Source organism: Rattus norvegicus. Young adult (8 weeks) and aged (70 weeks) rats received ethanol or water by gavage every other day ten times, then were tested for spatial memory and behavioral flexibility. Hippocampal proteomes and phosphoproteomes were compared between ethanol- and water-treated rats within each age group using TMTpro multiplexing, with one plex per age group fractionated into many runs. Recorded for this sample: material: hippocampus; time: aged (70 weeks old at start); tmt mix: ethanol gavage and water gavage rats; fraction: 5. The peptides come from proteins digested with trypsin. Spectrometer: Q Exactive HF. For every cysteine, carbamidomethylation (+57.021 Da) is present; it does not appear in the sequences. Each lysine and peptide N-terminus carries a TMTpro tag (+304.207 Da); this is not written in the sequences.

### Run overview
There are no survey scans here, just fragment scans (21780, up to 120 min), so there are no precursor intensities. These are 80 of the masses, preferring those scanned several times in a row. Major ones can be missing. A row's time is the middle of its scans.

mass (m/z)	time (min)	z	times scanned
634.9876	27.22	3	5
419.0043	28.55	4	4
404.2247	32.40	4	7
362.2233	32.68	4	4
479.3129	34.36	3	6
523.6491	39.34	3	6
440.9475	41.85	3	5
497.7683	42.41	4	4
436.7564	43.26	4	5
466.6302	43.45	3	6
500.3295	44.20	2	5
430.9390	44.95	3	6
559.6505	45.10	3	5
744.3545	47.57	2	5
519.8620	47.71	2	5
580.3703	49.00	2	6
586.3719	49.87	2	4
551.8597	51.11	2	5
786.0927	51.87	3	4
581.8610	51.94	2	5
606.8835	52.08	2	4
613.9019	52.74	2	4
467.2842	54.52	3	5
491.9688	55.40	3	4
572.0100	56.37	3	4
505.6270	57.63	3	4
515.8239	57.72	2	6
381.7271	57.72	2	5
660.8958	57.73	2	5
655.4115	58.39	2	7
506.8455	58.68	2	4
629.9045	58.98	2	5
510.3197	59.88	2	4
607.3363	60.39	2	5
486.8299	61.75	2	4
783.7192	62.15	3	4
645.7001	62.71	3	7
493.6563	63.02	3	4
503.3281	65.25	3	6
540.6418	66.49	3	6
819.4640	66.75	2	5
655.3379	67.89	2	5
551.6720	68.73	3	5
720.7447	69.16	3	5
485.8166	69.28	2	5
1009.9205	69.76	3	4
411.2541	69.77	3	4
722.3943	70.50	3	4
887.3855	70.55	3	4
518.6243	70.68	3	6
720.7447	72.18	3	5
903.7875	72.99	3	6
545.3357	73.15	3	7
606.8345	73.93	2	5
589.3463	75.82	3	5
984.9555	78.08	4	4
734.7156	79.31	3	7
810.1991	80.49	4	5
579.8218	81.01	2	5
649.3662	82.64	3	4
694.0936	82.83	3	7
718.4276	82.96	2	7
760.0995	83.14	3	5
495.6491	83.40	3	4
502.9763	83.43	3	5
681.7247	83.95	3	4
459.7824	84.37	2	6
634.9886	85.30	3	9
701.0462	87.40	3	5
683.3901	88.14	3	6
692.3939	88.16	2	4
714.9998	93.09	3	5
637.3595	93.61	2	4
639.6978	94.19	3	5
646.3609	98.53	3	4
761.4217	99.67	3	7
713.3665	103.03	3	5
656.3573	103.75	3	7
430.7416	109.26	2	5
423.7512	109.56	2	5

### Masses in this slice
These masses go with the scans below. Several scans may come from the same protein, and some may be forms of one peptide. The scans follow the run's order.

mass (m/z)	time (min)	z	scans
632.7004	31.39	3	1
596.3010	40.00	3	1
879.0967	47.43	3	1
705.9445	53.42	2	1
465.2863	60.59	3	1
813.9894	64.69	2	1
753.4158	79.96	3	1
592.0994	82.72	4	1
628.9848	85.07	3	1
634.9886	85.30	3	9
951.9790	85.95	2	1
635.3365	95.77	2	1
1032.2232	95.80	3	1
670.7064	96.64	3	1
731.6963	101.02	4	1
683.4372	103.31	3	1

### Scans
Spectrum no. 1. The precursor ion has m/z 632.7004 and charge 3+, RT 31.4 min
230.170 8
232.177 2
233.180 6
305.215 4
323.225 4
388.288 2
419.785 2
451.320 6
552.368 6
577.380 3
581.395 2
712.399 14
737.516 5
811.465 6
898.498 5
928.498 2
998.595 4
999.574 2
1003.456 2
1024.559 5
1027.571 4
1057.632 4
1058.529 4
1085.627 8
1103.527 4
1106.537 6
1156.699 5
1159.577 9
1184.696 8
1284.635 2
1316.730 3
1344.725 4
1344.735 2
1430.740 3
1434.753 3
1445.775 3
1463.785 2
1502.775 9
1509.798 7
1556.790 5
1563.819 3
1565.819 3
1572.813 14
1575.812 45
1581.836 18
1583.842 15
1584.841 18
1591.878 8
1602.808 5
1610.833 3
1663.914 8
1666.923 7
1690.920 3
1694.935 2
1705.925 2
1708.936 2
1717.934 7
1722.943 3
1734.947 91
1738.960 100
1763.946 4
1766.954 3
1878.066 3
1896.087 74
Proposed sequence: KTCSVCTK
Chance of being right: 90%
Other candidates: none in contention
From: E3 ubiquitin-protein ligase (Ubr3, D4A7F0)
Peak annotations: 451.320 = y1 +K, 552.368 = y2 +T, 712.399 = y3 +C, 811.465 = y4 +V, 898.498 = y5 +S, 1058.529 = y6 +C, 1159.577 = y7 +T, 737.516 = b1 +K, 419.785 = b2^2 +T, 998.595 = b3 +C, 1085.627 = b4 +S, 1184.696 = b5 +V, 1344.725 = b6 +C, 1445.775 = b7 +T, 1057.632 = a4, 1156.699 = a5, 1316.730 = a6, 1896.087 = precursor, 305.215 = cleaved tag

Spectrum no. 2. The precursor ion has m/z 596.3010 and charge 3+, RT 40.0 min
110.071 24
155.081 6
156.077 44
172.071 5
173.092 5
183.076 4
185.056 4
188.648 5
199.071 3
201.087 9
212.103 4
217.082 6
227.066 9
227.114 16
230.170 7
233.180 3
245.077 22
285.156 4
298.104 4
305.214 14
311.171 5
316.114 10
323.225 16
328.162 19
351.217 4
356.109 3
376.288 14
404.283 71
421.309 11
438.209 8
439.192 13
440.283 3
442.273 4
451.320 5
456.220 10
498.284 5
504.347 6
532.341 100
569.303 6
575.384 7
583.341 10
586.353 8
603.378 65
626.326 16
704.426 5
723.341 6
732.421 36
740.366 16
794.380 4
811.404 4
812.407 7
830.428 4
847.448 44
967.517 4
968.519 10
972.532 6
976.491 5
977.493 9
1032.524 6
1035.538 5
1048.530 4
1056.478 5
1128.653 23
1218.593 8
Proposed sequence: VQAEDEANGLQTAH
Chance of being right: 99%
Other candidates: none in contention
From: CAP-Gly domain-containing linker protein 1 (Clip1, Q9JK25)
Peak annotations: 156.077 = y1 +H, 227.114 = y2 +A, 328.162 = y3 +T, 456.220 = y4 +Q, 569.303 = y5 +L, 285.156 = y5^2, 626.326 = y6 +G, 740.366 = y7 +N, 811.404 = y8 +A, 404.283 = b1 +V, 532.341 = b2 +Q, 603.378 = b3 +A, 732.421 = b4 +E, 847.448 = b5 +D, 976.491 = b6 +E, 1218.593 = b9 +ANG, 438.209 = y4-H2O, 439.192 = y4-NH3, 723.341 = y7-NH3, 794.380 = y8-NH3, 586.353 = b3-NH3, 830.428 = b5-NH3, 376.288 = a1, 504.347 = a2, 575.384 = a3, 704.426 = a4, 155.081 = int. TA-H2O, 172.071 = int. NG, 173.092 = int. TA, 183.076 = int. AE-H2O, 201.087 = int. AE, 217.082 = int. ED-CO, 227.066 = int. ED-H2O, 245.077 = int. ED, 298.104 = int. AED-H2O, 316.114 = int. AED, 110.071 = H immonium, 305.214 = cleaved tag

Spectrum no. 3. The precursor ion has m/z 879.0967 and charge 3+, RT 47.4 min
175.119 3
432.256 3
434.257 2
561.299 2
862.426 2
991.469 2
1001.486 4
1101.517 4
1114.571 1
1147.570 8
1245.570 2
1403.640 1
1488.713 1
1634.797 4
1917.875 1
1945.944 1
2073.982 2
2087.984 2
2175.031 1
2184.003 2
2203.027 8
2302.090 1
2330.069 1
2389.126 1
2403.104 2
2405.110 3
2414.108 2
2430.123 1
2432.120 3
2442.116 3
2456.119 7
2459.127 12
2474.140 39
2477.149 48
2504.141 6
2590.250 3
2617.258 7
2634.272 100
Proposed sequence: EN(-nh3)GINGELTSADRETAEEVSAR
Chance of being right: 30%
Other candidates: ENGIN(-nh3)GELTSADRETAEEVSAR 10%
From: Microtubule-associated protein 2 (Map2, P15146), if the peptide is right
Peak annotations (best match): 175.119 = y1 +R, 432.256 = y4 +VSA, 561.299 = y5 +E, 862.426 = y8 +TAE, 991.469 = y9 +E, 1147.570 = y10 +R, 1634.797 = y15, 1101.517 = y21^2, 434.257 = b1 +E, 1001.486 = b7, 1114.571 = b8 +L, 1488.713 = b12, 1945.944 = b16, 1245.570 = y11-NH3, 1403.640 = y13-NH3, 1917.875 = y18-NH3, 2087.984 = y20-NH3, 2184.003 = y21-H2O

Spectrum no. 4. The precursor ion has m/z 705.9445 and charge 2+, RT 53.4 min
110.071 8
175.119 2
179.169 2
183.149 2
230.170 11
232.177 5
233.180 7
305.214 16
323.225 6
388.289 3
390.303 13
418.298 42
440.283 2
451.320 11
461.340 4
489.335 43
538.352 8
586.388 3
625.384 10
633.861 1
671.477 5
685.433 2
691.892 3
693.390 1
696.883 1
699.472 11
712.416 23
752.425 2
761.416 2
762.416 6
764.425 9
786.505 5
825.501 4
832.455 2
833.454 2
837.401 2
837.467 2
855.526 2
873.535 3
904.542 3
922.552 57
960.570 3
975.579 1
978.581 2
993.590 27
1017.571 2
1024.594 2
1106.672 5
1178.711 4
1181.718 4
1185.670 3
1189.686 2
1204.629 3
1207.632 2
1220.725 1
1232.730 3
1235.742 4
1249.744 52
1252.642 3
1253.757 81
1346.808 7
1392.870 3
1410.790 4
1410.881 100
Proposed sequence: LAPISSSK
Chance of being right: 99%
Other candidates: none in contention
From: Protein arginine N-methyltransferase 5 (Prmt5, A6KGU5)
Peak annotations: 451.320 = y1 +K, 538.352 = y2 +S, 625.384 = y3 +S, 712.416 = y4 +S, 825.501 = y5 +I, 922.552 = y6 +P, 993.590 = y7 +A, 418.298 = b1 +L, 489.335 = b2 +A, 586.388 = b3 +P, 699.472 = b4 +I, 786.505 = b5 +S, 873.535 = b6 +S, 960.570 = b7 +S, 904.542 = y6-H2O, 975.579 = y7-H2O, 855.526 = b6-H2O, 390.303 = a1, 461.340 = a2, 671.477 = a4, 1410.881 = precursor, 305.214 = cleaved tag

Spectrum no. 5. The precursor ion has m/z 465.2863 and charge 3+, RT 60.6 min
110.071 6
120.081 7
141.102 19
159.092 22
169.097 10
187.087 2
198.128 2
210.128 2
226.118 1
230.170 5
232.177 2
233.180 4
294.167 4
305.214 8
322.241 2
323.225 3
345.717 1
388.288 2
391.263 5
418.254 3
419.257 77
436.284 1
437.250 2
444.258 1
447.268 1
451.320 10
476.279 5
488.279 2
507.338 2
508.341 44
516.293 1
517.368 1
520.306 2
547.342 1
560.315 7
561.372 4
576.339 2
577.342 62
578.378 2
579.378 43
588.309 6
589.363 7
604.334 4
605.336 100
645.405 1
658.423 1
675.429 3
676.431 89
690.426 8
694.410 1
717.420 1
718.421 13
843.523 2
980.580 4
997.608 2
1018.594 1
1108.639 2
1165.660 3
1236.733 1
Proposed sequence: NWIPAGK
Chance of being right: 99%
Other candidates: none in contention
From: Homer protein homolog 3 (Homer3, Q9Z2X5)
Peak annotations: 451.320 = y1 +K, 508.341 = y2 +G, 579.378 = y3 +A, 676.431 = y4 +P, 419.257 = b1 +N, 605.336 = b2 +W, 718.421 = b3 +I, 658.423 = y4-H2O, 588.309 = b2-NH3, 391.263 = a1, 577.342 = a2, 690.426 = a3, 141.102 = int. PA-CO, 169.097 = int. PA, 226.118 = int. PAG, 159.092 = W immonium, 305.214 = cleaved tag

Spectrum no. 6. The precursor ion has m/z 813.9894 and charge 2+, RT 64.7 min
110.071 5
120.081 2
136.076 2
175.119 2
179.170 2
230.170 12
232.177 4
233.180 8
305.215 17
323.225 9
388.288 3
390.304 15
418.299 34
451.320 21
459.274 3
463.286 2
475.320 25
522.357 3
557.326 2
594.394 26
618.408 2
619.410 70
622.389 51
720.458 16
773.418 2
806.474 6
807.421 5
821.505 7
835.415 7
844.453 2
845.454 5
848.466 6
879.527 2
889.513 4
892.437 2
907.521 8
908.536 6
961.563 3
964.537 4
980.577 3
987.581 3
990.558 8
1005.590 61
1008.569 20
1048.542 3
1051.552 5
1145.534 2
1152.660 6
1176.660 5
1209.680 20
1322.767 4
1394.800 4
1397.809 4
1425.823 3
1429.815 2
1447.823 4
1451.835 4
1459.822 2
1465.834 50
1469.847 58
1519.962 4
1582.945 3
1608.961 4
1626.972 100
Proposed sequence: IGFPSTTPAK
Chance of being right: 99%
Other candidates: none in contention
From: CAP-Gly domain-containing linker protein 1 (Clip1, Q9JK25)
Peak annotations: 451.320 = y1 +K, 522.357 = y2 +A, 619.410 = y3 +P, 720.458 = y4 +T, 821.505 = y5 +T, 908.536 = y6 +S, 1005.590 = y7 +P, 1152.660 = y8 +F, 1209.680 = y9 +G, 418.299 = b1 +I, 475.320 = b2 +G, 622.389 = b3 +F, 806.474 = b5 +PS, 907.521 = b6 +T, 1008.569 = b7 +T, 1176.660 = b9 +PA, 987.581 = y7-H2O, 889.513 = b6-H2O, 990.558 = b7-H2O, 390.304 = a1, 594.394 = a3, 879.527 = a6, 980.577 = a7, 1626.972 = precursor, 120.081 = F immonium, 305.215 = cleaved tag

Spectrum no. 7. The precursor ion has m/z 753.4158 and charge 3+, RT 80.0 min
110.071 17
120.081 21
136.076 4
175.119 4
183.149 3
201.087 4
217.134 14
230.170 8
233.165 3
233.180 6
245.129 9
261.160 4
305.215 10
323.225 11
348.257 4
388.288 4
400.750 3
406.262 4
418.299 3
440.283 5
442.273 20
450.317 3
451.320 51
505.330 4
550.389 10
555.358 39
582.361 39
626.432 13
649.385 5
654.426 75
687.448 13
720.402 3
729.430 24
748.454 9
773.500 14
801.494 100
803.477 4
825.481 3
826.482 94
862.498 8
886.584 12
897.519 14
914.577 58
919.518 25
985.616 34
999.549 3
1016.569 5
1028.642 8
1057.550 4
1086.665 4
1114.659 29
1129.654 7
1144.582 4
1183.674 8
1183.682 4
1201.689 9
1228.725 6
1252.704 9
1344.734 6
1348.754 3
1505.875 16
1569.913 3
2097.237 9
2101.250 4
Proposed sequence: HLVFLAESCAPFMK
Chance of being right: 99%
Other candidates: none in contention
From: FAST kinase domain-containing protein 4 (Tbrg4, Q5M9G9)
Peak annotations: 451.320 = y1 +K, 582.361 = y2 +M, 729.430 = y3 +F, 826.482 = y4 +P, 897.519 = y5 +A, 1057.550 = y6 +C, 1144.582 = y7 +S, 442.273 = b1 +H, 555.358 = b2 +L, 654.426 = b3 +V, 801.494 = b4 +F, 914.577 = b5 +L, 985.616 = b6 +A, 1114.659 = b7 +E, 1201.689 = b8 +S, 1183.682 = b8-H2O, 626.432 = a3, 773.500 = a4, 886.584 = a5, 1086.665 = a7, 201.087 = int. AE, 217.134 = int. PF-CO, 233.165 = int. FL-CO, 245.129 = int. PF, 261.160 = int. FL, 110.071 = H immonium, 120.081 = F immonium, 305.215 = cleaved tag

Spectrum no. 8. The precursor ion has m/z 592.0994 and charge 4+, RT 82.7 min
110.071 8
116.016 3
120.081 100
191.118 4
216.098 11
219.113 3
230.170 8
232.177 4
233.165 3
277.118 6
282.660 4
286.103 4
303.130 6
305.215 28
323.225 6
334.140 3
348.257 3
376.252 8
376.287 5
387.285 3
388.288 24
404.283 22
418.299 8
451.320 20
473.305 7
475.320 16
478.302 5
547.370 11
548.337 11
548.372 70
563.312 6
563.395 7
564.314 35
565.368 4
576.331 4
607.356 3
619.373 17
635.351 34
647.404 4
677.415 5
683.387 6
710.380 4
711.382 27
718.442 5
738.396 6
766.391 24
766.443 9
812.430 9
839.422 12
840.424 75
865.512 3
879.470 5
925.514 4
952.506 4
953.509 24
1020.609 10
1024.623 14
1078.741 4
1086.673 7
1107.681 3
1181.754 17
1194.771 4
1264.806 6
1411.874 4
Proposed sequence: VCFELFADKVPK
Chance of being right: 99%
Other candidates: none in contention
From: Peptidyl-prolyl cis-trans isomerase A (Ppia, P10111)
Peak annotations: 451.320 = y1 +K, 548.372 = y2 +P, 1194.771 = y5 +DKV, 404.283 = b1 +V, 564.314 = b2 +C, 711.382 = b3 +F, 840.424 = b4 +E, 953.509 = b5 +L, 376.287 = a1, 683.387 = a3, 812.430 = a4, 925.514 = a5, 191.118 = int. FA-CO, 219.113 = int. FA, 277.118 = int. FE, 334.140 = int. FAD, 548.337 = int. DK, 619.373 = int. ADK, 647.404 = int. DKV, 718.442 = int. ADKV, 766.443 = int. FADK, 120.081 = F immonium, 305.215 = cleaved tag

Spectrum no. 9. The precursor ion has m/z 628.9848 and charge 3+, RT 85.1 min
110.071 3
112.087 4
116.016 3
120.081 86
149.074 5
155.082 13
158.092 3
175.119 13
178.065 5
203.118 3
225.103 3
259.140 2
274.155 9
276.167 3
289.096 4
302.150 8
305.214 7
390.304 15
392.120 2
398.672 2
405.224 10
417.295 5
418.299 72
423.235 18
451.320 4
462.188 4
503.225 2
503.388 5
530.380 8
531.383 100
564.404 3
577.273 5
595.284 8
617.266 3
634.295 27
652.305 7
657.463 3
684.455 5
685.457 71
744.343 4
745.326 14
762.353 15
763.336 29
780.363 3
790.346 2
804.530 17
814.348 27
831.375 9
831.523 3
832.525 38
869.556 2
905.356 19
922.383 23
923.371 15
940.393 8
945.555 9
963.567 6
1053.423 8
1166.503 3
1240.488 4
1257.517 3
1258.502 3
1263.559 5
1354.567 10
Proposed sequence: unidentified

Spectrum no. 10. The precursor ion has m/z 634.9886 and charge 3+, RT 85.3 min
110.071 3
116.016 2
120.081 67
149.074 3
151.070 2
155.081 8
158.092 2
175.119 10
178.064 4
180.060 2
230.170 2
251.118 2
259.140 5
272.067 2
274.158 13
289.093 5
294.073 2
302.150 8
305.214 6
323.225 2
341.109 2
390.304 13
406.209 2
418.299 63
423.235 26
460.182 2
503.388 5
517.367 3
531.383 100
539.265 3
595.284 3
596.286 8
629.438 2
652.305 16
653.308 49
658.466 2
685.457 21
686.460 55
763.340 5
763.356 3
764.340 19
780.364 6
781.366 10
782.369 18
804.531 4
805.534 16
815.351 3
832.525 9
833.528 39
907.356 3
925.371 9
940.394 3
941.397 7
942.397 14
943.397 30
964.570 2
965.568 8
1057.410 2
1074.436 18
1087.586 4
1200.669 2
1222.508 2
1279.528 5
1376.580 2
Proposed sequence: IIPGFMCQGGDFTR
Chance of being right: 99%
Other candidates: none in contention
From: Peptidyl-prolyl cis-trans isomerase A (Ppia, P10111)
Peak annotations: 175.119 = y1 +R, 423.235 = y3 +FT, 595.284 = y5 +GD, 652.305 = y6 +G, 780.364 = y7 +Q, 940.394 = y8 +C, 418.299 = b1 +I, 531.383 = b2 +I, 685.457 = b4 +PG, 832.525 = b5 +F, 158.092 = y1-NH3, 259.140 = y2-NH3, 406.209 = y3-NH3, 763.340 = y7-NH3, 390.304 = a1, 503.388 = a2, 804.531 = a5, 155.081 = int. PG, 302.150 = int. PGF, 120.081 = F immonium, 305.214 = cleaved tag

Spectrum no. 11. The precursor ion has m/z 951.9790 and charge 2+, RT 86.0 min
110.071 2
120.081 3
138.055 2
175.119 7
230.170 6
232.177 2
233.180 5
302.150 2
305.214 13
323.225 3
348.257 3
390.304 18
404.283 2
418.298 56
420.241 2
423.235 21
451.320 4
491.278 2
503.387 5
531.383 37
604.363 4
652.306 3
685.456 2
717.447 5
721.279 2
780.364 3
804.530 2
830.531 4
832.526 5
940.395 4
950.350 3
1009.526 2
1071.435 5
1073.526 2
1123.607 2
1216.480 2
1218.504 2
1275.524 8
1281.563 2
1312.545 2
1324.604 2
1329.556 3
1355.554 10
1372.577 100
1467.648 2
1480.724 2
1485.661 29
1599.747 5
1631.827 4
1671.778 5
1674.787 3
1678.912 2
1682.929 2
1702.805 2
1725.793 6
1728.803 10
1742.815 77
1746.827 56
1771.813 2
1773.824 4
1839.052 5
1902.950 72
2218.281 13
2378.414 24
Same neutral mass as scan 10, in a different charge state. Recurring here: scan 10's b2, b4, b5, y1, y3, y6, y7 and y8.
Proposed sequence: IIPGFMCQGGDFTR
Chance of being right: 99%
Other candidates: none in contention
From: Peptidyl-prolyl cis-trans isomerase A (Ppia, P10111)
Peak annotations: 175.119 = y1 +R, 423.235 = y3 +FT, 652.306 = y6 +GGD, 780.364 = y7 +Q, 940.395 = y8 +C, 1071.435 = y9 +M, 1218.504 = y10 +F, 1275.524 = y11 +G, 1372.577 = y12 +P, 1485.661 = y13 +I, 418.298 = b1 +I, 531.383 = b2 +I, 685.456 = b4 +PG, 832.526 = b5 +F, 1480.724 = b11, 1355.554 = y12-NH3, 1467.648 = y13-H2O, 390.304 = a1, 503.387 = a2, 804.530 = a5, 1902.950 = precursor, 302.150 = int. PGF, 721.279 = int. PGFMCQ, 120.081 = F immonium, 305.214 = cleaved tag

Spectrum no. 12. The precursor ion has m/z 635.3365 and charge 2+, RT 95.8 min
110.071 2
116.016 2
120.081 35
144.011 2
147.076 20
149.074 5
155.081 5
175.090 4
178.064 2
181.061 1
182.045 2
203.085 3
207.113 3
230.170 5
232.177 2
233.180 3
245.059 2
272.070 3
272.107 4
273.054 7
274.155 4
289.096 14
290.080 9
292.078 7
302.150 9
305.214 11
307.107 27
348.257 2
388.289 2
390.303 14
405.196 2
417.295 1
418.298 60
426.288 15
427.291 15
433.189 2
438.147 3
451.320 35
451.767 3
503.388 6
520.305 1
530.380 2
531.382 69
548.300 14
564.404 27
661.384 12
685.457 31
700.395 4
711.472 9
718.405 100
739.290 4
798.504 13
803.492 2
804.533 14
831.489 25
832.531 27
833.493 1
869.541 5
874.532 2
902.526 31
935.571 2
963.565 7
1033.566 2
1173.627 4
Compared with scan 11, this peptide measures about 633.29 Da lighter. Recurring here: scan 11's b1, b2, b4 and b5. Shifted by that mass: scan 11's y7 to 147.076 (y1 here), y8 to 307.107 (y2 here), y9 to 438.147 (y3 here), y12 to 739.290 (y6 here).
Proposed sequence: IIPGFMCQ
Chance of being right: 99%
Other candidates: none in contention
From: Peptidyl-prolyl cis-trans isomerase A (Ppia, P10111)
Peak annotations: 147.076 = y1 +Q, 307.107 = y2 +C, 438.147 = y3 +M, 739.290 = y6 +PGF, 418.298 = b1 +I, 531.382 = b2 +I, 685.457 = b4 +PG, 832.531 = b5 +F, 963.565 = b6 +M, 289.096 = y2-H2O, 290.080 = y2-NH3, 390.303 = a1, 503.388 = a2, 804.533 = a5, 935.571 = a6, 155.081 = int. PG, 292.078 = int. MC, 302.150 = int. PGF, 433.189 = int. PGFM, 120.081 = F immonium, 305.214 = cleaved tag

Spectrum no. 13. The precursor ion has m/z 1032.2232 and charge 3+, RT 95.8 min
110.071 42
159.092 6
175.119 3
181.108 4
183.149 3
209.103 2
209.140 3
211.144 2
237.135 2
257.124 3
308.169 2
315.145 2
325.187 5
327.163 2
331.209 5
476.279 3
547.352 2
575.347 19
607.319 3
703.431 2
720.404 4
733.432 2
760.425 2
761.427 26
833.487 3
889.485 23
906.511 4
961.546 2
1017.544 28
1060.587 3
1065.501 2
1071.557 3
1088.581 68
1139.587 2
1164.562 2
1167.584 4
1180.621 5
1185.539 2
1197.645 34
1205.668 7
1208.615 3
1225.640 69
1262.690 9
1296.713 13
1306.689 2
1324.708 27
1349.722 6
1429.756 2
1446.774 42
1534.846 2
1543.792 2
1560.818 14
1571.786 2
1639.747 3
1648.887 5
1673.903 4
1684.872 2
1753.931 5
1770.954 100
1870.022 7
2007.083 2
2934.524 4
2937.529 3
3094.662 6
Proposed sequence: GNVWQQAHVPINPSGPFQIIFEGVR
Chance of being right: 99%
Other candidates: none in contention
From: MAM domain-containing glycosylphosphatidylinositol anchor protein 1 (Mdga1, P85171)
Peak annotations: 175.119 = y1 +R, 331.209 = y3 +GV, 607.319 = y5 +FE, 720.404 = y6 +I, 833.487 = y7 +I, 961.546 = y8 +Q, 1205.668 = y10 +PF, 1262.690 = y11 +G, 1349.722 = y12 +S, 1446.774 = y13 +P, 1560.818 = y14 +N, 1673.903 = y15 +I, 1770.954 = y16 +P, 1870.022 = y17 +V, 2007.083 = y18 +H, 476.279 = b2 +GN, 575.347 = b3 +V, 761.427 = b4 +W, 889.485 = b5 +Q, 1017.544 = b6 +Q, 1088.581 = b7 +A, 1225.640 = b8 +H, 1324.708 = b9 +V, 1534.846 = b11 +PI, 1648.887 = b12 +N, 1429.756 = y13-NH3, 1543.792 = y14-NH3, 1753.931 = y16-NH3, 1071.557 = b7-NH3, 1208.615 = b8-NH3, 1306.689 = b9-H2O, 547.352 = a3, 733.432 = a4, 1060.587 = a7, 1197.645 = a8, 1296.713 = a9, 3094.662 = precursor, 181.108 = int. AH-CO, 183.149 = int. PI-CO, 209.103 = int. AH, 209.140 = int. HV-CO, 211.144 = int. PI, 237.135 = int. HV, 257.124 = int. QQ, 308.169 = int. AHV, 315.145 = int. WQ, 325.187 = int. PIN, 110.071 = H immonium, 159.092 = W immonium

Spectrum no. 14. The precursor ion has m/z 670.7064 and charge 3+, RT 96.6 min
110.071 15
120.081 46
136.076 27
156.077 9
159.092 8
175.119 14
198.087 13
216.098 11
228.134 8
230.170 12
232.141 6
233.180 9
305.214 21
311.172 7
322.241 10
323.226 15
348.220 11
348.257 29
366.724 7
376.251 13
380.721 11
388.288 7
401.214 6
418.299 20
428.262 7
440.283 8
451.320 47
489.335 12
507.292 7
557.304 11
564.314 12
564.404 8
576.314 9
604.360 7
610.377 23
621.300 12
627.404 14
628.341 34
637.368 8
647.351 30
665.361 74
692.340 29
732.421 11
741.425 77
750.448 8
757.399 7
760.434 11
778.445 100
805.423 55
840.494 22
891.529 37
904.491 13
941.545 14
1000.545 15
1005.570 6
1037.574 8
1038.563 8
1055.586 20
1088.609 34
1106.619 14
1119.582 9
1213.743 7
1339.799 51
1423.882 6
Proposed sequence: AMGTLLNTVIAEM(ox)IGR
Chance of being right: 99%
Other candidates: none in contention
From: Centromere/kinetochore protein zw10 homolog (Zw10, Q4V8C2)
Peak annotations: 175.119 = y1 +R, 232.141 = y2 +G, 621.300 = y5 +EM(ox)I, 692.340 = y6 +A, 805.423 = y7 +I, 904.491 = y8 +V, 1119.582 = y10 +NT, 376.251 = b1 +A, 507.292 = b2 +M, 564.314 = b3 +G, 665.361 = b4 +T, 778.445 = b5 +L, 891.529 = b6 +L, 1005.570 = b7 +N, 1106.619 = b8 +T, 428.262 = y4-CH4SO, 557.304 = y5-CH4SO, 628.341 = y6-CH4SO, 741.425 = y7-CH4SO, 840.494 = y8-CH4SO, 941.545 = y9-CH4SO, 1055.586 = y10-CH4SO, 647.351 = b4-H2O, 760.434 = b5-H2O, 1088.609 = b8-H2O, 348.257 = a1, 637.368 = a4, 750.448 = a5, 198.087 = int. NT-H2O, 216.098 = int. NT, 228.134 = int. LN, 305.214 = cleaved tag

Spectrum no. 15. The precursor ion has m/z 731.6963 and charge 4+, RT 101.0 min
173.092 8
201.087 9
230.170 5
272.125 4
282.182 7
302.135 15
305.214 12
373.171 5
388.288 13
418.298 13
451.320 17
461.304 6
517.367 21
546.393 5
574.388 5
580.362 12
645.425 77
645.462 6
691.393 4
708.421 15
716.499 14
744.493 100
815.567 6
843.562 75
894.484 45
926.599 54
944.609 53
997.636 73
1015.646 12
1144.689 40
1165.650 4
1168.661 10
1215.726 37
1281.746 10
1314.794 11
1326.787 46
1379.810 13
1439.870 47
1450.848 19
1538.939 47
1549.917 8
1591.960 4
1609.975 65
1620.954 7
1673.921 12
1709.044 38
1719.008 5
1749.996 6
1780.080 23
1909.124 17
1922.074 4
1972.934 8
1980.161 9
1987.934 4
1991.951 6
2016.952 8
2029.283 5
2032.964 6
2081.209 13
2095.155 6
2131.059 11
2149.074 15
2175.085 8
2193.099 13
Proposed sequence: IVQVVTAEAVAVLKGEQEK
Chance of being right: 99%
Other candidates: none in contention
From: Microtubule-associated protein 2 (Map2, P15146)
Peak annotations: 451.320 = y1 +K, 580.362 = y2 +E, 708.421 = y3 +Q, 894.484 = y5 +GE, 1326.787 = y6 +K, 1439.870 = y7 +L, 1538.939 = y8 +V, 1609.975 = y9 +A, 1709.044 = y10 +V, 1780.080 = y11 +A, 1909.124 = y12 +E, 1980.161 = y13 +A, 2081.209 = y14 +T, 418.298 = b1 +I, 517.367 = b2 +V, 645.425 = b3 +Q, 744.493 = b4 +V, 843.562 = b5 +V, 944.609 = b6 +T, 1015.646 = b7 +A, 1144.689 = b8 +E, 1215.726 = b9 +A, 1314.794 = b10 +V, 691.393 = y3-NH3, 1591.960 = y9-H2O, 926.599 = b6-H2O, 997.636 = b7-H2O, 716.499 = a4, 815.567 = a5, 173.092 = int. TA, 201.087 = int. AE, 272.125 = int. AEA, 302.135 = int. TAE, 373.171 = int. TAEA, 546.393 = int. LK, 645.462 = int. VLK, 305.214 = cleaved tag

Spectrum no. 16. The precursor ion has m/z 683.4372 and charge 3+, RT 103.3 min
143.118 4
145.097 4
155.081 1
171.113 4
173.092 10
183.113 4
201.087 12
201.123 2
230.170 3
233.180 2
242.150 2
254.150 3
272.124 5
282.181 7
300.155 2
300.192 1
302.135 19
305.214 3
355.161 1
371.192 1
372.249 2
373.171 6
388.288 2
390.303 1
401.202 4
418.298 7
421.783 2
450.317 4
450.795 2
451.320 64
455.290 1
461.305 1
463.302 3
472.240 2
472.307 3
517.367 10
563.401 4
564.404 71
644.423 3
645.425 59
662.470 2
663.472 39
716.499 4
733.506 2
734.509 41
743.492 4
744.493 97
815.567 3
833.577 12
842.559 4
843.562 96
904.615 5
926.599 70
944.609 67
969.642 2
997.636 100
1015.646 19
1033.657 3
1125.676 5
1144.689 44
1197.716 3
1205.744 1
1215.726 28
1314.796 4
Against scan 15, this peptide measures about 875.47 Da lighter. The peaks in common include that scan's b4, b5, b6, b7, b8, b9, b10 and y1. Moved by the same mass: scan 15's y7 to 564.404 (y2 here), y8 to 663.472 (y3 here), y9 to 734.509 (y4 here), y10 to 833.577 (y5 here), y11 to 904.615 (y6 here).
Proposed sequence: IVQVVTAEAVAVLK
Chance of being right: 99%
Other candidates: none in contention
From: Microtubule-associated protein 2 (Map2, P15146)
Peak annotations: 451.320 = y1 +K, 564.404 = y2 +L, 663.472 = y3 +V, 734.509 = y4 +A, 833.577 = y5 +V, 904.615 = y6 +A, 1033.657 = y7 +E, 1205.744 = y9 +TA, 418.298 = b1 +I, 517.367 = b2 +V, 645.425 = b3 +Q, 744.493 = b4 +V, 843.562 = b5 +V, 944.609 = b6 +T, 1015.646 = b7 +A, 1144.689 = b8 +E, 1215.726 = b9 +A, 1314.796 = b10 +V, 716.499 = y4-H2O, 926.599 = b6-H2O, 997.636 = b7-H2O, 1197.716 = b9-H2O, 390.303 = a1, 815.567 = a5, 143.118 = int. AV-CO, 145.097 = int. TA-CO, 155.081 = int. TA-H2O, 171.113 = int. AV, 173.092 = int. TA, 183.113 = int. VT-H2O, 201.087 = int. AE, 201.123 = int. VT, 242.150 = int. AVA, 272.124 = int. AEA, 282.181 = int. VVT-H2O, 300.155 = int. EAV, 300.192 = int. VVT, 302.135 = int. TAE, 371.192 = int. AEAV, 373.171 = int. TAEA, 401.202 = int. VTAE, 305.214 = cleaved tag

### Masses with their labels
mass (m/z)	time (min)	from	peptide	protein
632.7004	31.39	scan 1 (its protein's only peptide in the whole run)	KTCSVCTK	Ubr3 (rests on one peptide)
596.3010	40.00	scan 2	VQAEDEANGLQTAH	Clip1
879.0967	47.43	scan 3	EN(-nh3)GINGELTSADRETAEEVSAR (only a guess)	Map2, if the peptide is right
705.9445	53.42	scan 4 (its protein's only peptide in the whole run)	LAPISSSK	Prmt5 (rests on one peptide)
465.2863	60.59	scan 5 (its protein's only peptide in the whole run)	NWIPAGK	Homer3 (rests on one peptide)
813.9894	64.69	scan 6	IGFPSTTPAK	Clip1
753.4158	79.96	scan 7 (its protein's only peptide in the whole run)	HLVFLAESCAPFMK	Tbrg4 (rests on one peptide)
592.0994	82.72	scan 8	VCFELFADKVPK	Ppia
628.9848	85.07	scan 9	not assigned	-
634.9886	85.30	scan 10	IIPGFMCQGGDFTR	Ppia
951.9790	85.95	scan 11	IIPGFMCQGGDFTR	Ppia
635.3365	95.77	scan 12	IIPGFMCQ	Ppia
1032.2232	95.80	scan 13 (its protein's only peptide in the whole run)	GNVWQQAHVPINPSGPFQIIFEGVR	Mdga1 (rests on one peptide)
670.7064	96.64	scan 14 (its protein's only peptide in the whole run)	AMGTLLNTVIAEM(ox)IGR	Zw10 (rests on one peptide)
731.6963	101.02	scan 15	IVQVVTAEAVAVLKGEQEK	Map2
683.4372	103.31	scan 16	IVQVVTAEAVAVLK	Map2

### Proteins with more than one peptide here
- Scans 2 and 6: 2 peptides of CAP-Gly domain-containing linker protein 1 (Clip1, Q9JK25). These scans cover residues 128-141 and 280-289 of its 1320 residues.
- Scans 8, 10, 11 and 12: 3 peptides of Peptidyl-prolyl cis-trans isomerase A (Ppia, P10111). These scans cover residues 20-31 and 56-69 of its 164 residues.
- Scans 15 and 16: 2 peptides of Microtubule-associated protein 2 (Map2, P15146). These scans cover residues 94-112 of its 1861 residues. Scan 3 may belong here too.